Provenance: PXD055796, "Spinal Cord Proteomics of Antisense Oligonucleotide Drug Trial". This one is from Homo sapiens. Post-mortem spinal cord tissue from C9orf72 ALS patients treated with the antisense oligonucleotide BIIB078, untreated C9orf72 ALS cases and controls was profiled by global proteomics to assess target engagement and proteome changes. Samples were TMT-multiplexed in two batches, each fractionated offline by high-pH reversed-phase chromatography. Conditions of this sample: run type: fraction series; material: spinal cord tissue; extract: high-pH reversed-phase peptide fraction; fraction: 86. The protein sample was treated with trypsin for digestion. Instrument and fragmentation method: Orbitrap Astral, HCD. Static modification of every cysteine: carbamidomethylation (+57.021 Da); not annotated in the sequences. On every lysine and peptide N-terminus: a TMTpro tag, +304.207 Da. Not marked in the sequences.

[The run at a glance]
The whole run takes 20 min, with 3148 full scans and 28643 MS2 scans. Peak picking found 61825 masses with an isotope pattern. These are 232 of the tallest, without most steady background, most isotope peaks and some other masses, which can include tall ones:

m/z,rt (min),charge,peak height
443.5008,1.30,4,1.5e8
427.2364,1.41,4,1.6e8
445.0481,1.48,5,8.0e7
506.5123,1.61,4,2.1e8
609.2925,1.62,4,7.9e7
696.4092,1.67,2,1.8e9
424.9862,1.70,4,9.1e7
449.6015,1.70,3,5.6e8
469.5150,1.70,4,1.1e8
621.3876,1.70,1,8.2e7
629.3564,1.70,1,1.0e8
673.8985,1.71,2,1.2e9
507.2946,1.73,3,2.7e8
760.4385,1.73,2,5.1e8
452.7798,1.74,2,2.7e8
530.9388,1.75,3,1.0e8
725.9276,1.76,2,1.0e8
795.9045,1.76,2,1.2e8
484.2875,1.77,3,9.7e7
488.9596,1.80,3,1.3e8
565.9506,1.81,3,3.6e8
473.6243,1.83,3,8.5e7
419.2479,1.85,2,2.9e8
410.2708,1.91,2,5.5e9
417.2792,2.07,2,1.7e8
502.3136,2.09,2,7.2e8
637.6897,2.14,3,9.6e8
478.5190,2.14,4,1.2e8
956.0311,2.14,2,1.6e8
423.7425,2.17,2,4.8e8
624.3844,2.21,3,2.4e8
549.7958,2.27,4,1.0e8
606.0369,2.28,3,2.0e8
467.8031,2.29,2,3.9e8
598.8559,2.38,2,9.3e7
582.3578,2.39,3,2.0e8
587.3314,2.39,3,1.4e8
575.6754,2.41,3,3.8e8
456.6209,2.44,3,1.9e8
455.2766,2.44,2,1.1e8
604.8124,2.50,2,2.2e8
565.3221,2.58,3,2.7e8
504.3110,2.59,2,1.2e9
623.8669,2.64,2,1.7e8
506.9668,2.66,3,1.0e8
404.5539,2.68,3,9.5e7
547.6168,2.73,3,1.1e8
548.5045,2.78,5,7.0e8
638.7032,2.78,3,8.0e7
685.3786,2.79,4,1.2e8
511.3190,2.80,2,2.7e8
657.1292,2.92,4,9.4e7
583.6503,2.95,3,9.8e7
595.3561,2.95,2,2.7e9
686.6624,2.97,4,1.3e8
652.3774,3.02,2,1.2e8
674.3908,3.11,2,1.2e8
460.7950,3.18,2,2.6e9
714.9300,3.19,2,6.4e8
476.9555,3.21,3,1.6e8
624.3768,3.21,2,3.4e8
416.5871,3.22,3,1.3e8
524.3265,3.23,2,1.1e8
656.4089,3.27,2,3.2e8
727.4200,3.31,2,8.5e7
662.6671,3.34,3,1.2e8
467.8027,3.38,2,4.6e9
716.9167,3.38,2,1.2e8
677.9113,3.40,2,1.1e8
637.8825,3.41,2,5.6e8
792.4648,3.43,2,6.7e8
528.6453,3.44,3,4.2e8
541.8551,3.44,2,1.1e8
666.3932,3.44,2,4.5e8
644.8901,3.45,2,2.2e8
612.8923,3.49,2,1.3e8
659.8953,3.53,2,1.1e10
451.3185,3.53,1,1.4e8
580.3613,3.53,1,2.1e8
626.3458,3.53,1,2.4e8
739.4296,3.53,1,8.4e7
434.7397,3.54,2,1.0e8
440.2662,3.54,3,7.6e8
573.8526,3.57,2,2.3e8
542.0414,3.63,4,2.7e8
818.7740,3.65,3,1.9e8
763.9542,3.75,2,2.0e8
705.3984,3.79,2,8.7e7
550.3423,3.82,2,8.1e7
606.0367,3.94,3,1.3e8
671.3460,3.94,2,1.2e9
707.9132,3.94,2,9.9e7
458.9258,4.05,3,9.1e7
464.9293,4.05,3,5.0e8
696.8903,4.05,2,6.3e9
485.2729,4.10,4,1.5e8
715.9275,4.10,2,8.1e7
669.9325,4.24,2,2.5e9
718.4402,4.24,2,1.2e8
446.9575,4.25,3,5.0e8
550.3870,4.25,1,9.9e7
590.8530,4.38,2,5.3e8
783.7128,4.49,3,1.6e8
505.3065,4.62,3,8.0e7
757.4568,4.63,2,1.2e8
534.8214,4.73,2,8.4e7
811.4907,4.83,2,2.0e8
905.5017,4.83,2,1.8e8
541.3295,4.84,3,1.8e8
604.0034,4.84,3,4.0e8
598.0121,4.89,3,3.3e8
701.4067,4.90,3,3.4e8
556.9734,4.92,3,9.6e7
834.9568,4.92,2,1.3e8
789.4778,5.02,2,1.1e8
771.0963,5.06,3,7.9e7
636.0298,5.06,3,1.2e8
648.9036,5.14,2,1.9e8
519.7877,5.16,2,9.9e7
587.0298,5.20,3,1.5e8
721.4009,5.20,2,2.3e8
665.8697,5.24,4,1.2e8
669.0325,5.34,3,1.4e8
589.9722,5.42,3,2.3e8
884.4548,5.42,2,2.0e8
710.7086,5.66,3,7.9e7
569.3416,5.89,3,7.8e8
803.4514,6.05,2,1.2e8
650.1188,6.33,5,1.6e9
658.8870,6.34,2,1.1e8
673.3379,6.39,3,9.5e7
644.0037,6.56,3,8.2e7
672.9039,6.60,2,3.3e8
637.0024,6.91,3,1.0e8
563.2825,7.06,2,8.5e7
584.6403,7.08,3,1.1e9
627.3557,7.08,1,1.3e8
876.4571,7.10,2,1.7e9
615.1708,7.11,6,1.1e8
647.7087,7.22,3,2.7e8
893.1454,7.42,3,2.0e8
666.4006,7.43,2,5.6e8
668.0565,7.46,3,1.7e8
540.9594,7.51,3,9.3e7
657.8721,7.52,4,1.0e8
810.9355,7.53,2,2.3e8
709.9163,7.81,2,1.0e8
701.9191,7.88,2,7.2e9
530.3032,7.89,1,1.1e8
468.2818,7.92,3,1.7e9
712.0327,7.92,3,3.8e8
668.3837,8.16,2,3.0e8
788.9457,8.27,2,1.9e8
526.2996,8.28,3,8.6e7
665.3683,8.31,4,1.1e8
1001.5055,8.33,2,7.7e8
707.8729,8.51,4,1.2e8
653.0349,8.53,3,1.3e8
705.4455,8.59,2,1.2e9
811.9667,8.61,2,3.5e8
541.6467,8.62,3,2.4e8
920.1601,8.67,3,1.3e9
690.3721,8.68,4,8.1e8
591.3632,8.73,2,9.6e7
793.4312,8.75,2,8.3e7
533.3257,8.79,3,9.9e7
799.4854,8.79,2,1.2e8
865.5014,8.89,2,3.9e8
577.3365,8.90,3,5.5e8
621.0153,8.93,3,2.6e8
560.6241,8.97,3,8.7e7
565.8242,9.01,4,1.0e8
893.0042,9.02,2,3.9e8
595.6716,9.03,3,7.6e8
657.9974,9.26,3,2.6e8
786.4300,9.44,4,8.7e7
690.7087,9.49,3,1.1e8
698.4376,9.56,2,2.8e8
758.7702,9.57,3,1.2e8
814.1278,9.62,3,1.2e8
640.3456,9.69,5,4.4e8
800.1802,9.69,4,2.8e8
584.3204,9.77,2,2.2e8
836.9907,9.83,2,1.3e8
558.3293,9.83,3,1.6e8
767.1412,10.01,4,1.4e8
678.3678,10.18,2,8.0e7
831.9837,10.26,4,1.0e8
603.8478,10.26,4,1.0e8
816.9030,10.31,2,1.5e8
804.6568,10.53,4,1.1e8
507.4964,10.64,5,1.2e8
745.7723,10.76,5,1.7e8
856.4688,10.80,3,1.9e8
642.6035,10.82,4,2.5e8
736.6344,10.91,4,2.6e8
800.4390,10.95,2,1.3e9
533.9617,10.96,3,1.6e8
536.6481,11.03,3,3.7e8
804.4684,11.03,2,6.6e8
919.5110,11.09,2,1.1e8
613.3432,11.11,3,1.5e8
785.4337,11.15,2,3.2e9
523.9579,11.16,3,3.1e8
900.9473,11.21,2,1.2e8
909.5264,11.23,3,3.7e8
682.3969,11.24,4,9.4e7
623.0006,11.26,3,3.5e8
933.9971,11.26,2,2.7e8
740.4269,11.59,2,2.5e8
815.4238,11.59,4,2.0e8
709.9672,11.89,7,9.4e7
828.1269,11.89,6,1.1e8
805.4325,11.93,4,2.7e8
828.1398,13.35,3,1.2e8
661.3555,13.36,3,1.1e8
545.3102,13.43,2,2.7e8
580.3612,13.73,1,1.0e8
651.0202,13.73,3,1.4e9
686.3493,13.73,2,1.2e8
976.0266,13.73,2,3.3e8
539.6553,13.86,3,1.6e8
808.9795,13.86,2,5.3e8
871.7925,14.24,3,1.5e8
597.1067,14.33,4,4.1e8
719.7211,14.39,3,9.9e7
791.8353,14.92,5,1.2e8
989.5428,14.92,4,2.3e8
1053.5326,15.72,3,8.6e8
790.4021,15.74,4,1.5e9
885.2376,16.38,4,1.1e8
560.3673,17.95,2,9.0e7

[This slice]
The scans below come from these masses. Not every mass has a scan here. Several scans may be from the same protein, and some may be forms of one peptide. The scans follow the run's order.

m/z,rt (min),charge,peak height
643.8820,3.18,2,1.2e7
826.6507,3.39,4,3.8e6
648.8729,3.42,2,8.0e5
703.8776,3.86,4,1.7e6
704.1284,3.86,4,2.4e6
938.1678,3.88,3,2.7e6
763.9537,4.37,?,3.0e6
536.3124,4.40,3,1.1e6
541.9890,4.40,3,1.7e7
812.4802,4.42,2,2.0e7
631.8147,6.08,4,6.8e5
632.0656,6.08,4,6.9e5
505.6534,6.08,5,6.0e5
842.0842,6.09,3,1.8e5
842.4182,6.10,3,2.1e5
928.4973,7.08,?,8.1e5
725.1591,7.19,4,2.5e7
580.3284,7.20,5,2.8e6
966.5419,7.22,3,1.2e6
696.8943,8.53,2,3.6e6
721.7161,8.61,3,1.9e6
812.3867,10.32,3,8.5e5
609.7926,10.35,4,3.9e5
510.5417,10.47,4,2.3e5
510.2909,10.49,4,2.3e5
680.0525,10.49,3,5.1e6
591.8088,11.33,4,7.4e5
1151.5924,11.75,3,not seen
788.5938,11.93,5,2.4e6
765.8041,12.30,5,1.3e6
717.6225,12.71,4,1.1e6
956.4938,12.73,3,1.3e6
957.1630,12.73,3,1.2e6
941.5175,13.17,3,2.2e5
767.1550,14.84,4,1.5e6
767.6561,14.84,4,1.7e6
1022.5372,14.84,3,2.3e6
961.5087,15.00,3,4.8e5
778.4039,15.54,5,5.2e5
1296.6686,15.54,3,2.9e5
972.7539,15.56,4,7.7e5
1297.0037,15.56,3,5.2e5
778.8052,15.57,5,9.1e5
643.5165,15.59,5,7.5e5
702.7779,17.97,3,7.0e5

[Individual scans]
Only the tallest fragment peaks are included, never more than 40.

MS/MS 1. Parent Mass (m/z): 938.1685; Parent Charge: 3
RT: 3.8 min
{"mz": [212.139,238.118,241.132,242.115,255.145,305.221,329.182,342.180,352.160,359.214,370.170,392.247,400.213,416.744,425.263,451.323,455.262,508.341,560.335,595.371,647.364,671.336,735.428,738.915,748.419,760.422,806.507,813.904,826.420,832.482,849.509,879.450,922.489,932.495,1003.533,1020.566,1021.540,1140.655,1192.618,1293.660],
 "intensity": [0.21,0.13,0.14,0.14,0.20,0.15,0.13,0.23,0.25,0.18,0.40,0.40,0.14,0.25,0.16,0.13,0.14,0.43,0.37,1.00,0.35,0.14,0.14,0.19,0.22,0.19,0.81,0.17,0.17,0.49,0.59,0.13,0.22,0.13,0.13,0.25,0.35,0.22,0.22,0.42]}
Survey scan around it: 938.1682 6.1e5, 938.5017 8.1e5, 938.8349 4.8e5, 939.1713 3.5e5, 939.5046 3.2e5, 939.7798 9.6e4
Identified fragments:
ion	m/z
internal-PGS	242.115
internal-PR[Deamidated]	255.145
internal-SQL	329.182
internal-PR[Deamidated]S	342.180
internal-NGTP	370.170
b1	392.247
y5-NH3^2	416.744
y5^2	425.263
y1	451.323
y2	508.341
b3	560.335
y3	595.371
b4	647.364
y4-NH3	735.428
b5	748.419
y12^2	760.422
y5-NH3	832.482
y5	849.509
b7	922.489
prec-NH3^3	932.495
b8-H2O	1003.533
y7-NH3	1020.566
b8	1021.540
b10	1192.618
b11	1293.660
Best hit: SPASTSSVNGTPGSQLSTPR[Deamidated]SGK [90%]
Protein: Serine/threonine-protein kinase DCLK1 (DCLK1, O15075)

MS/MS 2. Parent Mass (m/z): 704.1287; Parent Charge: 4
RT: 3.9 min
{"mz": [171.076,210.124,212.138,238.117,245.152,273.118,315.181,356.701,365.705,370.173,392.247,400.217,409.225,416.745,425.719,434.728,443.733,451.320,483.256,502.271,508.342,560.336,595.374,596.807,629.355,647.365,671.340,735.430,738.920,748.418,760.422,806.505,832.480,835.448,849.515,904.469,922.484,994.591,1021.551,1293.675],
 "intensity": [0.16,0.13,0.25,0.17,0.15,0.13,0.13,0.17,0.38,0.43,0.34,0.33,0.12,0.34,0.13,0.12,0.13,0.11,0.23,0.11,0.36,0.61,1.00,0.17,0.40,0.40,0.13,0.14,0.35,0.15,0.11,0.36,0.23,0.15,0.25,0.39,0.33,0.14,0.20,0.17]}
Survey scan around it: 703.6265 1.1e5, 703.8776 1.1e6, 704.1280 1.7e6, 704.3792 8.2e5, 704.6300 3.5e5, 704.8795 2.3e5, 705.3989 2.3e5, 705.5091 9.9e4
Identified fragments:
ion	m/z
internal-NGT	273.118
internal-NGTP	370.173
b1	392.247
y1	451.320
y2	508.342
b3	560.336
y3	595.374
b4-H2O	629.355
b4	647.365
b5	748.418
y12^2	760.422
b6	835.448
b7-H2O	904.469
b7	922.484
b8	1021.551
Best hit: SPASTSSVNGTPGSQ[Deamidated]LSTPRSGK via the M+1 peak [80%]; SPASTSSVN[Deamidated]GTPGSQLSTPRSGK via the M+1 peak [10%]
Protein: Serine/threonine-protein kinase DCLK1 (DCLK1, O15075)

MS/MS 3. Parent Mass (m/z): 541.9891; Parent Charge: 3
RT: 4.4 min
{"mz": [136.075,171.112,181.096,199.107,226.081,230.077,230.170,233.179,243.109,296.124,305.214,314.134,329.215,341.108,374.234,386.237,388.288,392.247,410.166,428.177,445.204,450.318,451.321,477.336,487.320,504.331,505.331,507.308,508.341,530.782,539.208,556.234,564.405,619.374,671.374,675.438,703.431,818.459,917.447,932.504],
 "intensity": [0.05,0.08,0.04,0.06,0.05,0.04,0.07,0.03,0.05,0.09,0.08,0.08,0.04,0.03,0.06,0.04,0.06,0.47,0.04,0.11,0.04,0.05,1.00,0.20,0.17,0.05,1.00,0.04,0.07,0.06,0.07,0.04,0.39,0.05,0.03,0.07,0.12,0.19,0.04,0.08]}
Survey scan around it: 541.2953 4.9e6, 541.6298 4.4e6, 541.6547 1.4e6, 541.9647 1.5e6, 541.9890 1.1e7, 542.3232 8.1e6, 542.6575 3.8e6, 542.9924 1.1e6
Identified fragments:
ion	m/z
internal-PT-CO	171.112
internal-PT-H2O	181.096
internal-PT	199.107
internal-DN	230.077
internal-NQ	243.109
internal-PTD-H2O	296.124
tag ion	305.214
internal-PTD	314.134
b1	392.247
internal-PTDN	428.177
y1	451.321
a2	477.336
b2-H2O	487.320
b2	505.331
internal-PTDNQ	556.234
y2	564.405
y3-NH3	675.438
b4	703.431
b5	818.459
b6	932.504
Best hit: SIPTDNQIK [99%]
Protein: NAD(P)H dehydrogenase [quinone] 1 (NQO1, P15559)

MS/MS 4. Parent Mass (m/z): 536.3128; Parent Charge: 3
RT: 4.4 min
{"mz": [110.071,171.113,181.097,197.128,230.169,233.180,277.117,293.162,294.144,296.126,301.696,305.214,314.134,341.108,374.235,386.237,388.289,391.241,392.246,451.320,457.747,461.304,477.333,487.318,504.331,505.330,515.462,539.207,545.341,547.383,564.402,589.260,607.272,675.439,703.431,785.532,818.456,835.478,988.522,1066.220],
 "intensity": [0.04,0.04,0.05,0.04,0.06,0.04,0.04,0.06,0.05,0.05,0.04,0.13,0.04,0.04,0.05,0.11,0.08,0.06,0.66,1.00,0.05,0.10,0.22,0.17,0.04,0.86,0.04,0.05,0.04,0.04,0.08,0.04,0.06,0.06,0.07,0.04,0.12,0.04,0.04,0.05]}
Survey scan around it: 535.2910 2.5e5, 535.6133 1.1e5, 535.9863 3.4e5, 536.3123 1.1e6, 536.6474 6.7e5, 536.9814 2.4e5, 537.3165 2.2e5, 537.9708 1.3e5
Relative to scan 3, the neutral mass is about 17.03 Da lighter. Recurring here: scan 3's b1, b2, b4, b5, y1 and y2.
Identified fragments:
ion	m/z
internal-PTD-H2O	296.126
tag ion	305.214
internal-PTD	314.134
internal-DN[Ammonia-loss]Q	341.108
b1	392.246
y1	451.320
a2	477.333
b2-H2O	487.318
b2	505.330
internal-PTDN[Ammonia-loss]Q	539.207
y2	564.402
y3-NH3	675.439
b4	703.431
b5	818.456
y6-NH3	988.522
Best hit: SIPTDN[Ammonia-loss]QIK [55%]; SIPTDNQ[Ammonia-loss]IK [20%]; another sequence or form [25%]
Protein: NAD(P)H dehydrogenase [quinone] 1 (NQO1, P15559), if the peptide is right

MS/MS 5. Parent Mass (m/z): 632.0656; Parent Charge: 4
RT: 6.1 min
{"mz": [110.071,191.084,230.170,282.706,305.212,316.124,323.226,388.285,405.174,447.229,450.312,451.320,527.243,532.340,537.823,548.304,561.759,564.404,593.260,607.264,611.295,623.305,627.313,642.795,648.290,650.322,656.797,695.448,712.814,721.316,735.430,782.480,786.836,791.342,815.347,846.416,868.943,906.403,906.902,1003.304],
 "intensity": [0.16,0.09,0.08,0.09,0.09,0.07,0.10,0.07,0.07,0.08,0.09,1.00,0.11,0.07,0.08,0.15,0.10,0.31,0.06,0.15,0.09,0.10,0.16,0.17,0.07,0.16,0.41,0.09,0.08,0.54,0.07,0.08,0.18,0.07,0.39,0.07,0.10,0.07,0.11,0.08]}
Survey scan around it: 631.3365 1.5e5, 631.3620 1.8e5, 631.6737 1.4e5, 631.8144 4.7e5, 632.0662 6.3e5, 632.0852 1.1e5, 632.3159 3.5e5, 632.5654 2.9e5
Identified fragments:
ion	m/z
immonium H	110.071
y2^2	282.706
tag ion	305.212
b7^3	405.174
b5^2	447.229
y1	451.320
b6^2	527.243
b2	548.304
y2	564.404
b7^2	607.264
prec-H2O^4	627.313
b8-NH3^2	648.290
b8^2	656.797
y3	695.448
b9-NH3^2	712.814
b9^2	721.316
y4	782.480
b10^2	786.836
b11^2	815.347
b13-H2O^2	906.403
b13-NH3^2	906.902
Best hit: QDHAHCCVEMGLSMIK via the M+1 peak [99%]
Protein: Adenylate cyclase type 8 (ADCY8, P40145)

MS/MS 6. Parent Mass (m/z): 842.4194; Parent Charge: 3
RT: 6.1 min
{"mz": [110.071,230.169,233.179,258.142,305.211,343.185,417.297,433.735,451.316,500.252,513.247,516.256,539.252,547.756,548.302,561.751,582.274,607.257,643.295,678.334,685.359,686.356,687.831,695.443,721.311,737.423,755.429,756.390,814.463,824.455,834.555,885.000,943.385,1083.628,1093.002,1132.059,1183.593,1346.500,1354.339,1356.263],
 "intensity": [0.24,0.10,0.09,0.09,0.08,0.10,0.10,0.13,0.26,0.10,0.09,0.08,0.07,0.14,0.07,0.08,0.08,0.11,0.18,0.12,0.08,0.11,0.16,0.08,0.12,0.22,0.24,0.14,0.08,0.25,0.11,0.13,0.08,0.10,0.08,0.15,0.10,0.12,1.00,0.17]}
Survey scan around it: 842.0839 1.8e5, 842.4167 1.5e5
Identified fragments:
ion	m/z
immonium H	110.071
tag ion	305.211
b3^2	343.185
y1	451.316
b2	548.302
b7^2	607.257
b3	685.359
b3 iso1	686.356
y3	695.443
b9^2	721.311
b4	756.390
y7	1083.628
Best hit: QDHAHCCVEMGLSMIK via the M+1 peak [80%]; another sequence or form [20%]
Protein: Adenylate cyclase type 8 (ADCY8, P40145), if the peptide is right

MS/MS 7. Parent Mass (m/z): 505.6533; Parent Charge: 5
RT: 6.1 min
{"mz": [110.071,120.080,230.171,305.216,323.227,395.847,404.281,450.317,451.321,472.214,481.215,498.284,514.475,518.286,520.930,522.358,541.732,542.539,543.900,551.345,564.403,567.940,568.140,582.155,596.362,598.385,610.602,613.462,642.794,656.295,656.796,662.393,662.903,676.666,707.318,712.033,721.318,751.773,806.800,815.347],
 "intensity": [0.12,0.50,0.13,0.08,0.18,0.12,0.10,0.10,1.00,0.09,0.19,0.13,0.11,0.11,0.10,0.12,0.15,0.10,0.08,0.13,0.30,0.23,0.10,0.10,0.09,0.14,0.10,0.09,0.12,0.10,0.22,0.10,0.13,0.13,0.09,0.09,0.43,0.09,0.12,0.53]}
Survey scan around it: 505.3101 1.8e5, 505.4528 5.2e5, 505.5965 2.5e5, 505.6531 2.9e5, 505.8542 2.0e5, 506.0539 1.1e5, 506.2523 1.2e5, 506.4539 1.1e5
Identified fragments:
ion	m/z
immonium H	110.071
tag ion	305.216
y1	451.321
b9^3	481.215
b11^3	543.900
y2	564.403
b13^3	610.602
b8^2	656.796
b9^2	721.318
b11^2	815.347
Best hit: QDHAHCCVEMGLSMIK [90%]
Protein: Adenylate cyclase type 8 (ADCY8, P40145)

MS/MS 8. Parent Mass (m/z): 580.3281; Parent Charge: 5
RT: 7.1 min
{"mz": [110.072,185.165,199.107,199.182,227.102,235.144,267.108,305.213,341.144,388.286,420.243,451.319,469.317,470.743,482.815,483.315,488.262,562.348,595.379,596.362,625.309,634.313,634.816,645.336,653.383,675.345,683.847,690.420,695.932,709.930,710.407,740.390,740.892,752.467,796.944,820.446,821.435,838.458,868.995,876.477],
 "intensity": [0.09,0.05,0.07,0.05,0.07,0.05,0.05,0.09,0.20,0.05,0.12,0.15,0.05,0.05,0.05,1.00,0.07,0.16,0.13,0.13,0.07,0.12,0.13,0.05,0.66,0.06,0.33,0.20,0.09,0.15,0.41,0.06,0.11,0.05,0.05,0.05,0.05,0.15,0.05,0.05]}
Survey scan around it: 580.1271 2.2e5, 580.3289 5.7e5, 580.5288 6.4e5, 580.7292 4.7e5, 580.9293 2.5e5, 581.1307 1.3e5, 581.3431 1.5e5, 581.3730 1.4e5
Identified fragments:
ion	m/z
immonium H	110.072
internal-PE-CO	199.107
internal-PE	227.102
internal-EH	267.108
tag ion	305.213
internal-PEN	341.144
b1	420.243
y1	451.319
b3^2	483.315
y6^2	488.262
y3	595.379
b5^2	596.362
y8-H2O^2	625.309
y8^2	634.313
y8^2 iso1	634.816
b6^2	653.383
y9-NH3^2	675.345
y9^2	683.847
b7^2	709.930
y4	710.407
y10^2	740.390
y11^2	796.944
y5-H2O	820.446
y5-NH3	821.435
y5	838.458
Best hit: DIKPENLLVYEHQDGSK [99%]
Protein: Serine/threonine-protein kinase DCLK1 (DCLK1, O15075)

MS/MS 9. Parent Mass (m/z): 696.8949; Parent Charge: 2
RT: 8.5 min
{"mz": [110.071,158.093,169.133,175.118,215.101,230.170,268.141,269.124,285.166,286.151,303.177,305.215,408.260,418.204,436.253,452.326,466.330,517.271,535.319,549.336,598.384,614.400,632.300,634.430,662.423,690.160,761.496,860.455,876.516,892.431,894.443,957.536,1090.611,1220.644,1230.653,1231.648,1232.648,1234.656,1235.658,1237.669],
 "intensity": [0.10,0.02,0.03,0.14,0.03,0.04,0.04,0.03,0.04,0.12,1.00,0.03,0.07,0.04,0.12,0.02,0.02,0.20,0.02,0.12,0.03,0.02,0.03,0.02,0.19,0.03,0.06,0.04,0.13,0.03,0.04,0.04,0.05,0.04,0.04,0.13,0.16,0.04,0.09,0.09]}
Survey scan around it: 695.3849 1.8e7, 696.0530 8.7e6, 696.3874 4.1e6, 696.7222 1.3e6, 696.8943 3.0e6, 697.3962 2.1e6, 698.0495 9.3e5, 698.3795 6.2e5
Identified fragments:
ion	m/z
y1-NH3	158.093
y1	175.118
internal-VD	215.101
y2-H2O	285.166
y2-NH3	286.151
y2	303.177
tag ion	305.215
a1	408.260
y3	418.204
b1	436.253
y4	517.271
b2	549.336
y5	632.300
a3	634.430
b3	662.423
b4	761.496
b5	876.516
y8	957.536
b7	1090.611
Best hit: MLLVDVDQR [99%]
Protein: Serine/threonine-protein kinase DCLK1 (DCLK1, O15075)

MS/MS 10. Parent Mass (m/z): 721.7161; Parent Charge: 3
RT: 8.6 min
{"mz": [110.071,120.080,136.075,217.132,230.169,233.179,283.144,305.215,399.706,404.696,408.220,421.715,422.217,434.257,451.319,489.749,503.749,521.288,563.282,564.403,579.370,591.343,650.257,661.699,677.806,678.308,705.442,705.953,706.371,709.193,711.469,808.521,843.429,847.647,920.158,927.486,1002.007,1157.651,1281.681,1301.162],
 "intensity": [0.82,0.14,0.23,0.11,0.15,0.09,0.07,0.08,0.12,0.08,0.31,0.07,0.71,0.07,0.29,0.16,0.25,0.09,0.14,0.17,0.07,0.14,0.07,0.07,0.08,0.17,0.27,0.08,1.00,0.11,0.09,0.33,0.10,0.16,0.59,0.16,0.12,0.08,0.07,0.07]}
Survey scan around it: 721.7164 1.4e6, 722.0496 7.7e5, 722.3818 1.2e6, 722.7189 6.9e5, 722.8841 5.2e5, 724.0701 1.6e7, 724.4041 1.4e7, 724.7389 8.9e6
Identified fragments:
ion	m/z
immonium H	110.071
immonium F	120.080
immonium Y	136.075
tag ion	305.215
b5^2	422.217
y1	451.319
b6^2	503.749
y2	564.403
b3	591.343
b9^2	678.308
b4	706.371
y3	711.469
y4	808.521
b5	843.429
y7	1157.651
Best hit: ATNDHYFSDPFLK [99%]
Protein: Serum paraoxonase/arylesterase 2 (PON2, Q15165)

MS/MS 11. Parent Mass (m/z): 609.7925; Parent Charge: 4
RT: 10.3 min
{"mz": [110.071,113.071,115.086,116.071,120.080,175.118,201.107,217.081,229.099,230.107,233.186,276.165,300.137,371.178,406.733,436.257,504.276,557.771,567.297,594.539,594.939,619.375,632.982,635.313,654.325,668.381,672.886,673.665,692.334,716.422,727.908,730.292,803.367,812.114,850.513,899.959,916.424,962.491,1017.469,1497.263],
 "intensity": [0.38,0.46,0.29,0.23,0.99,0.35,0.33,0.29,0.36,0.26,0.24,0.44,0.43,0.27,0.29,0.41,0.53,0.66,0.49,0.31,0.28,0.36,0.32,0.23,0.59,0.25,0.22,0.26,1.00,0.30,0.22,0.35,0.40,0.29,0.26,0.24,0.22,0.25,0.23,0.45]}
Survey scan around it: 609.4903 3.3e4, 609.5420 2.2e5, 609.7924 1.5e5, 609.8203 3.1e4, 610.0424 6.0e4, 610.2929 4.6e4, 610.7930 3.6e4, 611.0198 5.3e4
Identified fragments:
ion	m/z
immonium F	120.080
y1	175.118
y2	276.165
internal-APM	300.137
b1	436.257
y4	504.276
b2	567.297
y5	635.313
b3	654.325
y6	692.334
y7-H2O	803.367
b5	916.424
b6	1017.469
Best hit: MMSFDTRAPMAAQ[Deamidated]GMVETR via the M+1 peak [85%]; MMSFDTRAPMAAQGMVETR via the M+2 peak [5%]
Protein: Guanine nucleotide-binding protein subunit alpha-13 (GNA13, Q14344)

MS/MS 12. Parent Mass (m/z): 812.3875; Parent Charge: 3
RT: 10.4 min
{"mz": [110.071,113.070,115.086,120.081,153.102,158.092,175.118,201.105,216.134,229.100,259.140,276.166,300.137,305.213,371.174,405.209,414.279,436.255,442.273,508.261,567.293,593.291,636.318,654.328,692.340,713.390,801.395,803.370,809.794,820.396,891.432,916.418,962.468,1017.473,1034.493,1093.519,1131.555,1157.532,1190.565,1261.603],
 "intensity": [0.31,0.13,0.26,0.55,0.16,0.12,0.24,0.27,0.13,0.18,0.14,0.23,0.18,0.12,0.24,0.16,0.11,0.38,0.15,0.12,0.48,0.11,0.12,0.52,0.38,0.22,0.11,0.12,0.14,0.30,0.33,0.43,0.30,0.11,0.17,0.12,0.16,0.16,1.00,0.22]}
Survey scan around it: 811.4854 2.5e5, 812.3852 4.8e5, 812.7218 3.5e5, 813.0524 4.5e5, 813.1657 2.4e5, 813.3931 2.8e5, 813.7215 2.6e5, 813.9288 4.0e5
Identified fragments:
ion	m/z
immonium F	120.081
y1-NH3	158.092
y1	175.118
internal-PM-CO	201.105
internal-PM	229.100
y2-NH3	259.140
y2	276.166
internal-APM	300.137
tag ion	305.213
internal-APMA	371.174
y3	405.209
b1	436.255
b2	567.293
b3-H2O	636.318
b3	654.328
y6	692.340
b4	801.395
y7-NH3	803.370
y7	820.396
y8	891.432
b5	916.418
y9	962.468
b6	1017.473
y10	1093.519
y11	1190.565
y12	1261.603
Best hit: MMSFDTRAPMAAQGMVETR via the M+1 peak [90%]
Protein: Guanine nucleotide-binding protein subunit alpha-13 (GNA13, Q14344)

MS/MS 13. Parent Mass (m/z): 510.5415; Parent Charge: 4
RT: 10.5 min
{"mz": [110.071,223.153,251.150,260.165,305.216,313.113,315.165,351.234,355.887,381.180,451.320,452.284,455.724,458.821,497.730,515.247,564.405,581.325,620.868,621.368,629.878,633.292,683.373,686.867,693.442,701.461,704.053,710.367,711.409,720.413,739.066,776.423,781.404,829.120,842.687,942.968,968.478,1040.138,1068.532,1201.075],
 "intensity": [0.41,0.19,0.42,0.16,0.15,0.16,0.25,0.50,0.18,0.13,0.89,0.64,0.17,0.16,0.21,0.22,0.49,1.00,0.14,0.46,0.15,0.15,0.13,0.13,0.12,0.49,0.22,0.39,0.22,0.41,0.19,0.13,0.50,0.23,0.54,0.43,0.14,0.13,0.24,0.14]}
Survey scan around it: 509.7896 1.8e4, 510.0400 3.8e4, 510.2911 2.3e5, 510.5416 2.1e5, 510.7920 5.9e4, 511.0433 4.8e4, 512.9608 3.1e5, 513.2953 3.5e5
Identified fragments:
ion	m/z
immonium H	110.071
internal-LH-CO	223.153
internal-LH	251.150
tag ion	305.216
internal-NSL	315.165
y3^2	351.234
y1	451.320
b1	452.284
y2	564.405
b2	581.325
y8-NH3^2	620.868
y8-NH3^2 iso1	621.368
y3	701.461
b3	710.367
y10-H2O^2	720.413
b4	781.404
Best hit: FEEAENSLLHLK via the M+1 peak [99%]
Protein: Serum paraoxonase/arylesterase 2 (PON2, Q15165)

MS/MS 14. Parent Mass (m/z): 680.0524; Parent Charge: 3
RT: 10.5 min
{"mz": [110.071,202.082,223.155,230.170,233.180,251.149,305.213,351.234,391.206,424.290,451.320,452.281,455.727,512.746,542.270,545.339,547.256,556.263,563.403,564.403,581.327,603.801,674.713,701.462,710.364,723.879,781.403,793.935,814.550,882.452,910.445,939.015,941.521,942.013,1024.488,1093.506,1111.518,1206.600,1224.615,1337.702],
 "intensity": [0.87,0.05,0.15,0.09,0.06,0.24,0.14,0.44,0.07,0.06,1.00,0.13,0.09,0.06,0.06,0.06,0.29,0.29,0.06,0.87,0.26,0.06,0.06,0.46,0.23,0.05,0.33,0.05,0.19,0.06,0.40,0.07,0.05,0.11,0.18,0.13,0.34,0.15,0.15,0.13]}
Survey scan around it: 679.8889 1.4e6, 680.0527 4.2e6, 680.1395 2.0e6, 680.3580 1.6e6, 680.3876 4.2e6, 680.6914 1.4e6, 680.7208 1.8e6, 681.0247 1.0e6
Identified fragments:
ion	m/z
immonium H	110.071
internal-NS	202.082
internal-LH-CO	223.155
internal-LH	251.149
tag ion	305.213
y3^2	351.234
a1	424.290
y1	451.320
b1	452.281
y2	564.403
b2	581.327
y3	701.462
b3	710.364
b4	781.403
y11^2	793.935
y4	814.550
a5	882.452
b5	910.445
b6	1024.488
b7-H2O	1093.506
b7	1111.518
b8-H2O	1206.600
b8	1224.615
b9	1337.702
Best hit: FEEAENSLLHLK [99%]
Protein: Serum paraoxonase/arylesterase 2 (PON2, Q15165)

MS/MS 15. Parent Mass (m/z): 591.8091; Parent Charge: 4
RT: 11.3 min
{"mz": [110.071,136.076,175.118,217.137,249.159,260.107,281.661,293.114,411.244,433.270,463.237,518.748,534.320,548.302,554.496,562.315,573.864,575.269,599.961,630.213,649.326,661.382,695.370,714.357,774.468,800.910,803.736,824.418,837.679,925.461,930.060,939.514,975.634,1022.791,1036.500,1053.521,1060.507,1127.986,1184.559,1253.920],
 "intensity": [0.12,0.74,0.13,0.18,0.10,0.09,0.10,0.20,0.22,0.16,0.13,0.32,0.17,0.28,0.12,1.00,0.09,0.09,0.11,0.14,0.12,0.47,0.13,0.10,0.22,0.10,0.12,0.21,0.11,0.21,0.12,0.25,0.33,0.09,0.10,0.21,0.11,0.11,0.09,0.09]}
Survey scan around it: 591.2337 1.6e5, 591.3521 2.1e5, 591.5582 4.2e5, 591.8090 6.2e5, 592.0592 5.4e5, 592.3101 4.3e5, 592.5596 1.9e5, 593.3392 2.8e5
Identified fragments:
ion	m/z
immonium H	110.071
immonium Y	136.076
y1	175.118
internal-MQ	260.107
internal-YE	293.114
y3	411.244
b1	433.270
y7^2	463.237
y8-NH3^2	518.748
a2	534.320
y4	548.302
b2	562.315
y10^2	649.326
b3	661.382
y5	695.370
b4	774.468
y6	824.418
y7	925.461
y8-NH3	1036.500
y8	1053.521
y9	1184.559
Best hit: QEVIYELMQTEFHHVR via the M+1 peak [99%]
Protein: A-kinase anchor protein 13 (AKAP13, Q12802)

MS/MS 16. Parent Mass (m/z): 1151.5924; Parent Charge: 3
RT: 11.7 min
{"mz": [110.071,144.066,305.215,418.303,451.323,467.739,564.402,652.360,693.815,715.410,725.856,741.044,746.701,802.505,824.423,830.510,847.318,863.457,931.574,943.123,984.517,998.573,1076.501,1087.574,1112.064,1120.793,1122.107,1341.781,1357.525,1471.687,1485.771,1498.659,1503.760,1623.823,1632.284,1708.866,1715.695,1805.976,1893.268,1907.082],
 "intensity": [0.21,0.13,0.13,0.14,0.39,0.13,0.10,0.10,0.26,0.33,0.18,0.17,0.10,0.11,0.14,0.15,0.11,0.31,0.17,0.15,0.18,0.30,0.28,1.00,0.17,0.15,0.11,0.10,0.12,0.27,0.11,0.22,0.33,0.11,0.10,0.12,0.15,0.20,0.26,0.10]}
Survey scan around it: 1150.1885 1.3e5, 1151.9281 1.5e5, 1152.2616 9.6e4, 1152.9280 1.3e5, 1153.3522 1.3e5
Identified fragments:
ion	m/z
immonium H	110.071
tag ion	305.215
b1	418.303
y1	451.323
y2	564.402
b5	830.510
b13^2	863.457
b15^2	984.517
b18-H2O^2	1112.064
b10-H2O	1341.781
b13-NH3	1708.866
Best hit: LGNLQTLDLSHNDIEASDCCSLQLK [90%]
Protein: CD180 antigen (CD180, Q99467)

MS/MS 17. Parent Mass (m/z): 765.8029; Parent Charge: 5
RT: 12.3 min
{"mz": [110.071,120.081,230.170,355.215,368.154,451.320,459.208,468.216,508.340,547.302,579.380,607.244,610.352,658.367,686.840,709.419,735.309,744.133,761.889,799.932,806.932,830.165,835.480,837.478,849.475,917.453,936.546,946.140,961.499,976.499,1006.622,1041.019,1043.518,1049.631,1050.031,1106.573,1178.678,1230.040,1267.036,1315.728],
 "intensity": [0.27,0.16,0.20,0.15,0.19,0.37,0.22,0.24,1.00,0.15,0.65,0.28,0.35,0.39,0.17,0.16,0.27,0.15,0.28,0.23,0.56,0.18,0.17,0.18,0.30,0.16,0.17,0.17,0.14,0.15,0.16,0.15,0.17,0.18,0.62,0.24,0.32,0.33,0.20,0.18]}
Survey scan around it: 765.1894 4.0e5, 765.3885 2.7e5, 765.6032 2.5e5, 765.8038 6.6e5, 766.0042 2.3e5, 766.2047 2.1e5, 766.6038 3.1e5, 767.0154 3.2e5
Identified fragments:
ion	m/z
immonium H	110.071
immonium F	120.081
y1	451.320
y2	508.340
y3	579.380
internal-PENEH	607.244
b3	610.352
b9^2	658.367
b4	709.419
internal-PENEHQ	735.309
b11^2	799.932
y12^2	806.932
b5	837.478
b12^2	849.475
b6	936.546
y7	1006.622
b16-H2O^2	1041.019
b7	1049.631
b16^2	1050.031
b17^2	1106.573
b8	1178.678
b9	1315.728
Best hit: FSAVQVLEHPWVNDDGLPENEHQLSVAGK via the M+1 peak [99%]
Protein: Serine/threonine-protein kinase DCLK1 (DCLK1, O15075)

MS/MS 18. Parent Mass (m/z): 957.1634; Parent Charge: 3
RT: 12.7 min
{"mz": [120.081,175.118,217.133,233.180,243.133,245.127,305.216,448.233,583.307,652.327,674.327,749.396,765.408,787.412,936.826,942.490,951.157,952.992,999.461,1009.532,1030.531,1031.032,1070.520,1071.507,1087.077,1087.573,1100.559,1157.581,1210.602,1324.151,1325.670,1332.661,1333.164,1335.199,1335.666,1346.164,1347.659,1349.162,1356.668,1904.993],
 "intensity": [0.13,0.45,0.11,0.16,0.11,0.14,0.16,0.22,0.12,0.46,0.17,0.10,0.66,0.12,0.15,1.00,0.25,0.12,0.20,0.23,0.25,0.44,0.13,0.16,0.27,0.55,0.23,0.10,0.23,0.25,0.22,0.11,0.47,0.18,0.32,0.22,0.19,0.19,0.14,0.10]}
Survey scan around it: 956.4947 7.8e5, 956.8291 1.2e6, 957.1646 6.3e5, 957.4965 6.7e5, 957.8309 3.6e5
Identified fragments:
ion	m/z
immonium F	120.081
y1	175.118
tag ion	305.216
y3	448.233
b3	652.327
y5	674.327
b4	765.408
y8-NH3	999.461
b6	1009.532
Best hit: TMDLPFLEASTLRAGERPELCR via the M+3 peak [85%]; another sequence or form [15%]
Protein: 1-phosphatidylinositol 4,5-bisphosphate phosphodiesterase gamma-1 (PLCG1, P19174)

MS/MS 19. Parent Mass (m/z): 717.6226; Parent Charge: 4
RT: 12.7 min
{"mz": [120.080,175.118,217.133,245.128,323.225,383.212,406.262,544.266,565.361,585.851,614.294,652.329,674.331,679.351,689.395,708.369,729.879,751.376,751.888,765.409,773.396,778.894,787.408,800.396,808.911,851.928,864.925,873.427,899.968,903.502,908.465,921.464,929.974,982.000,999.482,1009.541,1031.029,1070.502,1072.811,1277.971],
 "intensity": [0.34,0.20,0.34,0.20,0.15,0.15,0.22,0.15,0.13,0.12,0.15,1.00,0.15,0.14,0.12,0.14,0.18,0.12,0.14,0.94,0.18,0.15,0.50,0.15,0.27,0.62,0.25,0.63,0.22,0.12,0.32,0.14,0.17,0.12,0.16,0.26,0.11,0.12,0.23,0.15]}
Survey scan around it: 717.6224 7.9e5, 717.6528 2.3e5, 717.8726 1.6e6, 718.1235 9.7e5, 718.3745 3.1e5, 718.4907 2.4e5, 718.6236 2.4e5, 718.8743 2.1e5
Identified fragments:
ion	m/z
immonium F	120.080
y1	175.118
internal-PF-CO	217.133
internal-PF	245.128
b1	406.262
y9^2	544.266
y10-NH3^2	614.294
b3	652.329
y5	674.331
y11^2	679.351
y12^2	729.879
b4	765.409
y13^2	773.396
y14-NH3^2	800.396
y14^2	808.911
y15-NH3^2	864.925
y15^2	873.427
y16-NH3^2	921.464
y16^2	929.974
y8-NH3	999.482
b6	1009.541
y9-NH3	1070.502
Best hit: TMDLPFLEASTLR[Deamidated]AGERPELCR [90%]
Protein: 1-phosphatidylinositol 4,5-bisphosphate phosphodiesterase gamma-1 (PLCG1, P19174)

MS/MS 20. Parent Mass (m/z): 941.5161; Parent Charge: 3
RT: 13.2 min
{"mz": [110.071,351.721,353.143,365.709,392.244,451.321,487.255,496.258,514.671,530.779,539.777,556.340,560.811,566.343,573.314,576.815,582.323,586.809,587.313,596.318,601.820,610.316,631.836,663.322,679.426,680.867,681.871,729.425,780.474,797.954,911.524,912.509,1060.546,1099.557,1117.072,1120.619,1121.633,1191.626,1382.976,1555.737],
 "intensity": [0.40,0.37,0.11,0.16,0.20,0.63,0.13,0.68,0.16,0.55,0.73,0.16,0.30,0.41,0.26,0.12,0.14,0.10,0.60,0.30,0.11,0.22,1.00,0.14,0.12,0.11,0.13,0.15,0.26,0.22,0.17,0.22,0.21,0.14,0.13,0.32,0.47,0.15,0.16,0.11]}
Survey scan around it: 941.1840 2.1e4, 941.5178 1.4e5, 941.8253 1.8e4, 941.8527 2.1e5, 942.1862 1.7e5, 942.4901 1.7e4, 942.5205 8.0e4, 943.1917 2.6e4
Identified fragments:
ion	m/z
immonium H	110.071
b1	392.244
y1	451.321
b6-H2O^2	487.255
b6^2	496.258
b7^2	539.777
y8^2	560.811
y2	566.343
b8-H2O^2	587.313
b8^2	596.318
b9^2	631.836
y3	679.426
b4	729.425
y4	780.474
b7-H2O	1060.546
y8	1120.619
b8	1191.626
Best hit: SVTHFDSLAVIDIPGADTLDK [99%]
Protein: Long-chain-fatty-acid--CoA ligase 4 (ACSL4, O60488)

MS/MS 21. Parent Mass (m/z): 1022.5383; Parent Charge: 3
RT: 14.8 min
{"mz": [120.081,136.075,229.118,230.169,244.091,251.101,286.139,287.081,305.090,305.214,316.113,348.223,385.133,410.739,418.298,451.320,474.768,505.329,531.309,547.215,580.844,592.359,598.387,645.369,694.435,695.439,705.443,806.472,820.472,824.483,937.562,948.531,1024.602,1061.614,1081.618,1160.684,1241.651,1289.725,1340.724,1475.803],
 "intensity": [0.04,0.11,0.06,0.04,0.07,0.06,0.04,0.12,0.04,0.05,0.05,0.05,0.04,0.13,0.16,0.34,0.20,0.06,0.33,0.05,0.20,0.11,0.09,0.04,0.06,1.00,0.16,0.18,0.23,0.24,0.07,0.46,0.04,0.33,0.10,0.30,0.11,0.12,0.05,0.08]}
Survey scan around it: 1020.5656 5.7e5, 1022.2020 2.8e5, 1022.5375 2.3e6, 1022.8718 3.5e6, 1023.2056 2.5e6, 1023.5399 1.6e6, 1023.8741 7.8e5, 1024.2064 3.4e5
Identified fragments:
ion	m/z
immonium F	120.081
immonium Y	136.075
internal-LD	229.118
internal-DQ	244.091
internal-SY	251.101
internal-VEG	286.139
internal-CGS-H2O	287.081
internal-CGS	305.090
tag ion	305.214
internal-EGE	316.113
y3^2	348.223
b1	418.298
y1	451.320
b2	505.329
b3	592.359
y2	598.387
y3	695.439
b4	705.443
y4-H2O	806.472
b5	820.472
y4	824.483
y5	937.562
b6	948.531
y6	1024.602
b7	1061.614
y7	1081.618
b8	1160.684
y8	1241.651
b9	1289.725
y9	1340.724
Best hit: ISSLDQLVEGESYVCGSIEPFK [99%]
Protein: Serine/threonine-protein kinase DCLK1 (DCLK1, O15075)

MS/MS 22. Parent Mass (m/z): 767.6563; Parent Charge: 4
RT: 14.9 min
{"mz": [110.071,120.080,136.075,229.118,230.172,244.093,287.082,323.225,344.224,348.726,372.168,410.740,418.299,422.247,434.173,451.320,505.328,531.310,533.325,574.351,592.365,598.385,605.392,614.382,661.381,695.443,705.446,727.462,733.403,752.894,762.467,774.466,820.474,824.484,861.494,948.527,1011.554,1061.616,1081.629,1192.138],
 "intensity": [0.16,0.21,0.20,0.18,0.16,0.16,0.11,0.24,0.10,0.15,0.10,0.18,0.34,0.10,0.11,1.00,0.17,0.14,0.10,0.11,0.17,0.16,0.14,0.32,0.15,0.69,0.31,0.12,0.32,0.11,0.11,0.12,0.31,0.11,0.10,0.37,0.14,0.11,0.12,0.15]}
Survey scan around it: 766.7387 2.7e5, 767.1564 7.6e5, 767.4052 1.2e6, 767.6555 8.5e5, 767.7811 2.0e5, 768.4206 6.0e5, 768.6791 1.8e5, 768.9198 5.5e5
Identified fragments:
ion	m/z
immonium F	120.080
immonium Y	136.075
internal-LD	229.118
internal-DQ	244.093
b1	418.299
y1	451.320
b2	505.328
b3-H2O	574.351
b3	592.365
y2	598.385
y3	695.443
b4	705.446
b5	820.474
y4	824.484
b6	948.527
b7	1061.616
y7	1081.629
Best hit: ISSLDQLVEGESYVCGSIEPFK via the M+2 peak [99%]
Protein: Serine/threonine-protein kinase DCLK1 (DCLK1, O15075)

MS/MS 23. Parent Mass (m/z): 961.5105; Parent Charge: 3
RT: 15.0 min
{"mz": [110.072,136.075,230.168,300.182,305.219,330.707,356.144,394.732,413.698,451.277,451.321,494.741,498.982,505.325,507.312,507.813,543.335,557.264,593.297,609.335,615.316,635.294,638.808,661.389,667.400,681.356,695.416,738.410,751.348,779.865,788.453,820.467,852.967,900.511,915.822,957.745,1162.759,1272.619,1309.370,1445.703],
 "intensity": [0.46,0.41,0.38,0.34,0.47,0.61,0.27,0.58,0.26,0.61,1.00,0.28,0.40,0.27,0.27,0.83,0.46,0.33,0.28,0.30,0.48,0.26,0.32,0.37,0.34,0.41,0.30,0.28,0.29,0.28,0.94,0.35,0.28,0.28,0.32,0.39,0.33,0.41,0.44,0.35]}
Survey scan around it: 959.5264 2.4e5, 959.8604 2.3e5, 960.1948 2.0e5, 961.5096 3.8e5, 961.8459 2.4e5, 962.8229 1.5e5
Identified fragments:
ion	m/z
y1	451.321
b4	788.453
Best hit: QQVQLLAEMCILIDENDNK [60%]; another sequence or form [40%]
Protein: Isopentenyl-diphosphate Delta-isomerase 1 (IDI1, Q13907), if the peptide is right

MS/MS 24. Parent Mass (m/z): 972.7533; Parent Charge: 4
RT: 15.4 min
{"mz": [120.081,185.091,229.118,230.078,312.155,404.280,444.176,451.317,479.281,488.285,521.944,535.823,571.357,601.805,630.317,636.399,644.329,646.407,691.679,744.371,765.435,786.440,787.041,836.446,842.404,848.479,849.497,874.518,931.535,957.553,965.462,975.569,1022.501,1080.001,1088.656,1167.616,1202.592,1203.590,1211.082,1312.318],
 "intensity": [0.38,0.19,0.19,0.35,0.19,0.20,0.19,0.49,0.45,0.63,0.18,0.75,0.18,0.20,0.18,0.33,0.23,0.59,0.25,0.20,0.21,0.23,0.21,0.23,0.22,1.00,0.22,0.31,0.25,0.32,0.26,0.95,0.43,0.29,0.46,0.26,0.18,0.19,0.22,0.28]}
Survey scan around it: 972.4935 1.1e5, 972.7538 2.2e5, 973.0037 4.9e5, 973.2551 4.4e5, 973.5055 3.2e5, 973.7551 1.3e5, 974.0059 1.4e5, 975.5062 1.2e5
Identified fragments:
ion	m/z
internal-PS	185.091
internal-LD	229.118
internal-DN	230.078
b1	404.280
y1	451.317
y8^2	601.805
y3	636.399
b3	646.407
y10^2	744.371
y19^3	787.041
y5	848.479
b5	874.518
b6-H2O	957.553
y15-NH3^2	965.462
b6	975.569
y16^2	1022.501
y17^2	1080.001
b7	1088.656
y8	1202.592
y8 iso1	1203.590
Best hit: VLELDTLVDNLSIDPSSGDIWVGCHPN[Deamidated]GQK [85%]; another sequence or form [15%]
Protein: Serum paraoxonase/arylesterase 2 (PON2, Q15165)

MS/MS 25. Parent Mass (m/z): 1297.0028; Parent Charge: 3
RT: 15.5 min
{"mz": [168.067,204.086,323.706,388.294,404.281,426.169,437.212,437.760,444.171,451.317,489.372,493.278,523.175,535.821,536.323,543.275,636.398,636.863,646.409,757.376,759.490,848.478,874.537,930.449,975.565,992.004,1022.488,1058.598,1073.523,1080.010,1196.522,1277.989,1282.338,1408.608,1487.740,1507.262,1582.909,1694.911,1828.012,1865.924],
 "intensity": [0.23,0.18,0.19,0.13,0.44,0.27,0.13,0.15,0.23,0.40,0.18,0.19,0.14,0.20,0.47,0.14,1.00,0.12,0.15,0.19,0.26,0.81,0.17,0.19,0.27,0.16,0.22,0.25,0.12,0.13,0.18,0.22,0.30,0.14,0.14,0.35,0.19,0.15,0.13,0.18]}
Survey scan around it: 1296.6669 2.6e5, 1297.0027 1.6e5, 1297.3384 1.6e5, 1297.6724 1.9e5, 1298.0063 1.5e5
Identified fragments:
ion	m/z
b1	404.281
internal-PSSGD	444.171
y1	451.317
a2	489.372
y6^2	493.278
y3	636.398
b3	646.409
b4	759.490
y5	848.478
y14^2	930.449
b6	975.565
y16^2	1022.488
y17^2	1080.010
y10	1487.740
b14-NH3	1828.012
Best hit: VLELDTLVDNLSIDPSSGDIWVGCHPN[Deamidated]GQK via the M+1 peak [75%]; another sequence or form [25%]
Protein: Serum paraoxonase/arylesterase 2 (PON2, Q15165), if the peptide is right

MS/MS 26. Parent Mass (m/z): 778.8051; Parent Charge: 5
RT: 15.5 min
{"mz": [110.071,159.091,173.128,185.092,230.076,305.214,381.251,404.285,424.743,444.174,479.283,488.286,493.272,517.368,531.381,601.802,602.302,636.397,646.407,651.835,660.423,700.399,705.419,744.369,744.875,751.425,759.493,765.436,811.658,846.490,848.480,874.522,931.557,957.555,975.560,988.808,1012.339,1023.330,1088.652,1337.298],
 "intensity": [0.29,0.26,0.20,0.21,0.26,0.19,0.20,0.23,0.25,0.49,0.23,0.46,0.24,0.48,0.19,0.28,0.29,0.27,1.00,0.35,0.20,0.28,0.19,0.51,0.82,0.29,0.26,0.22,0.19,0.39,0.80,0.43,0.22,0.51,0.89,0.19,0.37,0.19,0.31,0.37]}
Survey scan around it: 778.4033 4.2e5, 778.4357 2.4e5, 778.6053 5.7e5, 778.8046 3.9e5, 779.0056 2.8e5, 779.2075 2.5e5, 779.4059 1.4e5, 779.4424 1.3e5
Identified fragments:
ion	m/z
immonium H	110.071
immonium W	159.091
internal-PS	185.092
internal-DN	230.076
tag ion	305.214
b1	404.285
y5^2	424.743
internal-PSSGD	444.174
y6^2	493.272
b2	517.368
y8^2	601.802
y8^2 iso1	602.302
y3	636.397
b3	646.407
y10^2	744.369
y10^2 iso1	744.875
y4	751.425
b4	759.493
y5	848.480
b5	874.522
b6-H2O	957.555
b6	975.560
b7	1088.652
Best hit: VLELDTLVDNLSIDPSSGDIWVGCHPN[Deamidated]GQK via the M+2 peak [90%]
Protein: Serum paraoxonase/arylesterase 2 (PON2, Q15165)

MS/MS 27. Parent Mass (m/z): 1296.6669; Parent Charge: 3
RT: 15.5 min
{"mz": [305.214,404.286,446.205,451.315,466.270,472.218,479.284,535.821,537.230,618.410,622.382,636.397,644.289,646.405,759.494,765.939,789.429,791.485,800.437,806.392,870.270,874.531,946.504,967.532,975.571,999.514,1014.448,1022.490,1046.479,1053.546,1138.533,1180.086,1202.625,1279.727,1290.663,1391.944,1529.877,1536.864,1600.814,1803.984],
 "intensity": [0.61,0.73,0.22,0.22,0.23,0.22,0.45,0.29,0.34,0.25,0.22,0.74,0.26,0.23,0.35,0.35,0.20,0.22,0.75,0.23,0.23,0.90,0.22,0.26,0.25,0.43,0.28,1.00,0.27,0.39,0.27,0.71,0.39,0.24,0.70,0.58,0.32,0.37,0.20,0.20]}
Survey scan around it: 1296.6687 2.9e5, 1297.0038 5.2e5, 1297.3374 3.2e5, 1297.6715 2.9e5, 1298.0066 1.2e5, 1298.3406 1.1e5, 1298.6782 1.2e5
Same neutral mass as scan 24, in a different charge state and at about the same time. Shared peaks include scan 24's b1, b3, b5, b6, y1, y3 and y16^2.
Identified fragments:
ion	m/z
tag ion	305.214
b1	404.286
y1	451.315
internal-GDIW	472.218
a3	618.410
y3	636.397
b3	646.405
b4	759.494
b5	874.531
b6	975.571
y16^2	1022.490
y19^2	1180.086
prec-H2O^3	1290.663
b11	1529.877
y11	1600.814
Best hit: VLELDTLVDNLSIDPSSGDIWVGCHPN[Deamidated]GQK [85%]; another sequence or form [15%]
Protein: Serum paraoxonase/arylesterase 2 (PON2, Q15165)

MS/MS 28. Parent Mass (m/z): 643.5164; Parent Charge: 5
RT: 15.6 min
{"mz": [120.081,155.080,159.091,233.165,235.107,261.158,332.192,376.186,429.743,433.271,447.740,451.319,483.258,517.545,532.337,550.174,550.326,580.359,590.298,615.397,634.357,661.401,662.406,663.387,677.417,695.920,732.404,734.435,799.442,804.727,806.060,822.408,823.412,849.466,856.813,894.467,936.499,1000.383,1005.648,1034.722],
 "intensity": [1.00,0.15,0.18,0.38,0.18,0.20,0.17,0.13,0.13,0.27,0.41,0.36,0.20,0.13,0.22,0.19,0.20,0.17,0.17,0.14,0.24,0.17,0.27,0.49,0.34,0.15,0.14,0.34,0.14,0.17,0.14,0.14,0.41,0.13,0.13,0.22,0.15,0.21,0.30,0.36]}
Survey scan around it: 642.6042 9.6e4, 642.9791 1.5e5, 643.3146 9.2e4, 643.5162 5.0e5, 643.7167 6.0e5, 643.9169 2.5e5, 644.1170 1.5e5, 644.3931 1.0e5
Identified fragments:
ion	m/z
immonium F	120.081
internal-GP	155.080
internal-IF-CO	233.165
internal-IF	261.158
internal-DIF	376.186
b1	433.271
y5^2	447.740
y1	451.319
y6^2	483.258
b2	532.337
y2	580.359
b3	663.387
y3	677.417
y4	734.435
b4	823.412
y5	894.467
b5	936.499
Best hit: QVMCLQDFFGDDDIFIACGPEK [99%]
Protein: Serine/threonine-protein kinase DCLK1 (DCLK1, O15075)

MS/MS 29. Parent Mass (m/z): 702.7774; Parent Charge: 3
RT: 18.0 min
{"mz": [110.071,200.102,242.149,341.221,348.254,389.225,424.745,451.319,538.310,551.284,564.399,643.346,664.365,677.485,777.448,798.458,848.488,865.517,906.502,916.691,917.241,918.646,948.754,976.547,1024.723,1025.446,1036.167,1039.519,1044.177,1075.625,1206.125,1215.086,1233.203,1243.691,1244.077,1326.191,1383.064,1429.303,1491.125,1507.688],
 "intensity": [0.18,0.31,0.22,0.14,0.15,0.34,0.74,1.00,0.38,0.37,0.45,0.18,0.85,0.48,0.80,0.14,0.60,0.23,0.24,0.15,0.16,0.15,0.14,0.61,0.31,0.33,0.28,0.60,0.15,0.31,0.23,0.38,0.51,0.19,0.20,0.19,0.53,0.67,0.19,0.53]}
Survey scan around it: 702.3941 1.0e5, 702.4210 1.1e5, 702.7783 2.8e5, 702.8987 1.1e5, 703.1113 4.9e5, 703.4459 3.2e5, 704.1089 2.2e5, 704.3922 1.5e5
Identified fragments:
ion	m/z
internal-QVL	341.221
y1	451.319
b2	551.284
y2	564.399
b3	664.365
y3	677.485
b4	777.448
b5	848.488
y5	918.646
b6	976.547
b7	1075.625
Best hit: MDILAQVLQILLK [99%]
Protein: Cullin-1 (CUL1, Q13616)

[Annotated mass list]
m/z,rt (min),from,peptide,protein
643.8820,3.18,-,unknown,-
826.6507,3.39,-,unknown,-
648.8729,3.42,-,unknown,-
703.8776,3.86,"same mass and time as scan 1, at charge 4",SPASTSSVNGTPGSQLSTPR[Deamidated]SGK,DCLK1
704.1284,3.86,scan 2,SPASTSSVNGTPGSQ[Deamidated]LSTPRSGK via the M+1 peak (uncertain),DCLK1
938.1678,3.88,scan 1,SPASTSSVNGTPGSQLSTPR[Deamidated]SGK,DCLK1
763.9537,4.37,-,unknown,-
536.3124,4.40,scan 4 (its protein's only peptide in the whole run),SIPTDN[Ammonia-loss]QIK (uncertain),"NQO1, if the peptide is right (rests on one peptide)"
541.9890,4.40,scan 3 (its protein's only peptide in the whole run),SIPTDNQIK,NQO1 (rests on one peptide)
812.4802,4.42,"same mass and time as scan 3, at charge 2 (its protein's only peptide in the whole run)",SIPTDNQIK,NQO1 (rests on one peptide)
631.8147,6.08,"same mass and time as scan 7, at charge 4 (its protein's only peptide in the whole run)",QDHAHCCVEMGLSMIK,ADCY8 (rests on one peptide)
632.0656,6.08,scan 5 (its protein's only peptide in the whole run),QDHAHCCVEMGLSMIK via the M+1 peak,ADCY8 (rests on one peptide)
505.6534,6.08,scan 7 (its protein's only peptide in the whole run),QDHAHCCVEMGLSMIK,ADCY8 (rests on one peptide)
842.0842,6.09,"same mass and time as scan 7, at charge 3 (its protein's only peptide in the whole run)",QDHAHCCVEMGLSMIK,ADCY8 (rests on one peptide)
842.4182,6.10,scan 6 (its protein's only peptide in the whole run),QDHAHCCVEMGLSMIK via the M+1 peak (uncertain),"ADCY8, if the peptide is right (rests on one peptide)"
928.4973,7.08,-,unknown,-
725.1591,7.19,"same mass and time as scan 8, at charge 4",DIKPENLLVYEHQDGSK,DCLK1
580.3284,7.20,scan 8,DIKPENLLVYEHQDGSK,DCLK1
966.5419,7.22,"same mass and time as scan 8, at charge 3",DIKPENLLVYEHQDGSK,DCLK1
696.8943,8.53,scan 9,MLLVDVDQR,DCLK1
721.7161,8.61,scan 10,ATNDHYFSDPFLK,PON2
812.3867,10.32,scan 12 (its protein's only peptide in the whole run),MMSFDTRAPMAAQGMVETR via the M+1 peak,GNA13 (rests on one peptide)
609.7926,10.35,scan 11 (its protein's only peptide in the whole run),MMSFDTRAPMAAQ[Deamidated]GMVETR via the M+1 peak,GNA13 (rests on one peptide)
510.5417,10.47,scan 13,FEEAENSLLHLK via the M+1 peak,PON2
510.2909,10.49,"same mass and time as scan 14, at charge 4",FEEAENSLLHLK,PON2
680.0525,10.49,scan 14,FEEAENSLLHLK,PON2
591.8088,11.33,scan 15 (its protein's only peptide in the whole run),QEVIYELMQTEFHHVR via the M+1 peak,AKAP13 (rests on one peptide)
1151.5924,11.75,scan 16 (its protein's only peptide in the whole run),LGNLQTLDLSHNDIEASDCCSLQLK,CD180 (rests on one peptide)
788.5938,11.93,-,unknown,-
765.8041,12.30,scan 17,FSAVQVLEHPWVNDDGLPENEHQLSVAGK via the M+1 peak,DCLK1
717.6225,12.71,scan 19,TMDLPFLEASTLR[Deamidated]AGERPELCR,PLCG1
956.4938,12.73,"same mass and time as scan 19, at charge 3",TMDLPFLEASTLR[Deamidated]AGERPELCR,PLCG1
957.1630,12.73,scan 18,TMDLPFLEASTLRAGERPELCR via the M+3 peak,PLCG1
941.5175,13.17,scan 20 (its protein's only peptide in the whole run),SVTHFDSLAVIDIPGADTLDK,ACSL4 (rests on one peptide)
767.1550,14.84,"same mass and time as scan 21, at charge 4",ISSLDQLVEGESYVCGSIEPFK,DCLK1
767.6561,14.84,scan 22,ISSLDQLVEGESYVCGSIEPFK via the M+2 peak,DCLK1
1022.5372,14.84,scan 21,ISSLDQLVEGESYVCGSIEPFK,DCLK1
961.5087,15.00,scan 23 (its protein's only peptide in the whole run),QQVQLLAEMCILIDENDNK (uncertain),"IDI1, if the peptide is right (rests on one peptide)"
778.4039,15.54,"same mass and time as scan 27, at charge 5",VLELDTLVDNLSIDPSSGDIWVGCHPN[Deamidated]GQK,PON2
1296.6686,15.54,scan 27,VLELDTLVDNLSIDPSSGDIWVGCHPN[Deamidated]GQK,PON2
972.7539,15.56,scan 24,VLELDTLVDNLSIDPSSGDIWVGCHPN[Deamidated]GQK,PON2
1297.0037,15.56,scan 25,VLELDTLVDNLSIDPSSGDIWVGCHPN[Deamidated]GQK via the M+1 peak (uncertain),"PON2, if the peptide is right"
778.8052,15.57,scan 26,VLELDTLVDNLSIDPSSGDIWVGCHPN[Deamidated]GQK via the M+2 peak,PON2
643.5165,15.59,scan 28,QVMCLQDFFGDDDIFIACGPEK,DCLK1
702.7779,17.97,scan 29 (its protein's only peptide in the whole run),MDILAQVLQILLK,CUL1 (rests on one peptide)

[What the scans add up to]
- Scans 1, 2, 8, 9, 17, 21, 22 and 28: 6 peptides of Serine/threonine-protein kinase DCLK1 (DCLK1, O15075). These scans cover residues 117-138, 241-262, 307-329, 511-527 and 627-664 of its 740 residues.
- Scans 10, 13, 14, 24, 26 and 27: 3 peptides of Serum paraoxonase/arylesterase 2 (PON2, Q15165). These scans cover residues 145-156, 179-191 and 260-289 of its 354 residues. Scan 25 may belong here too.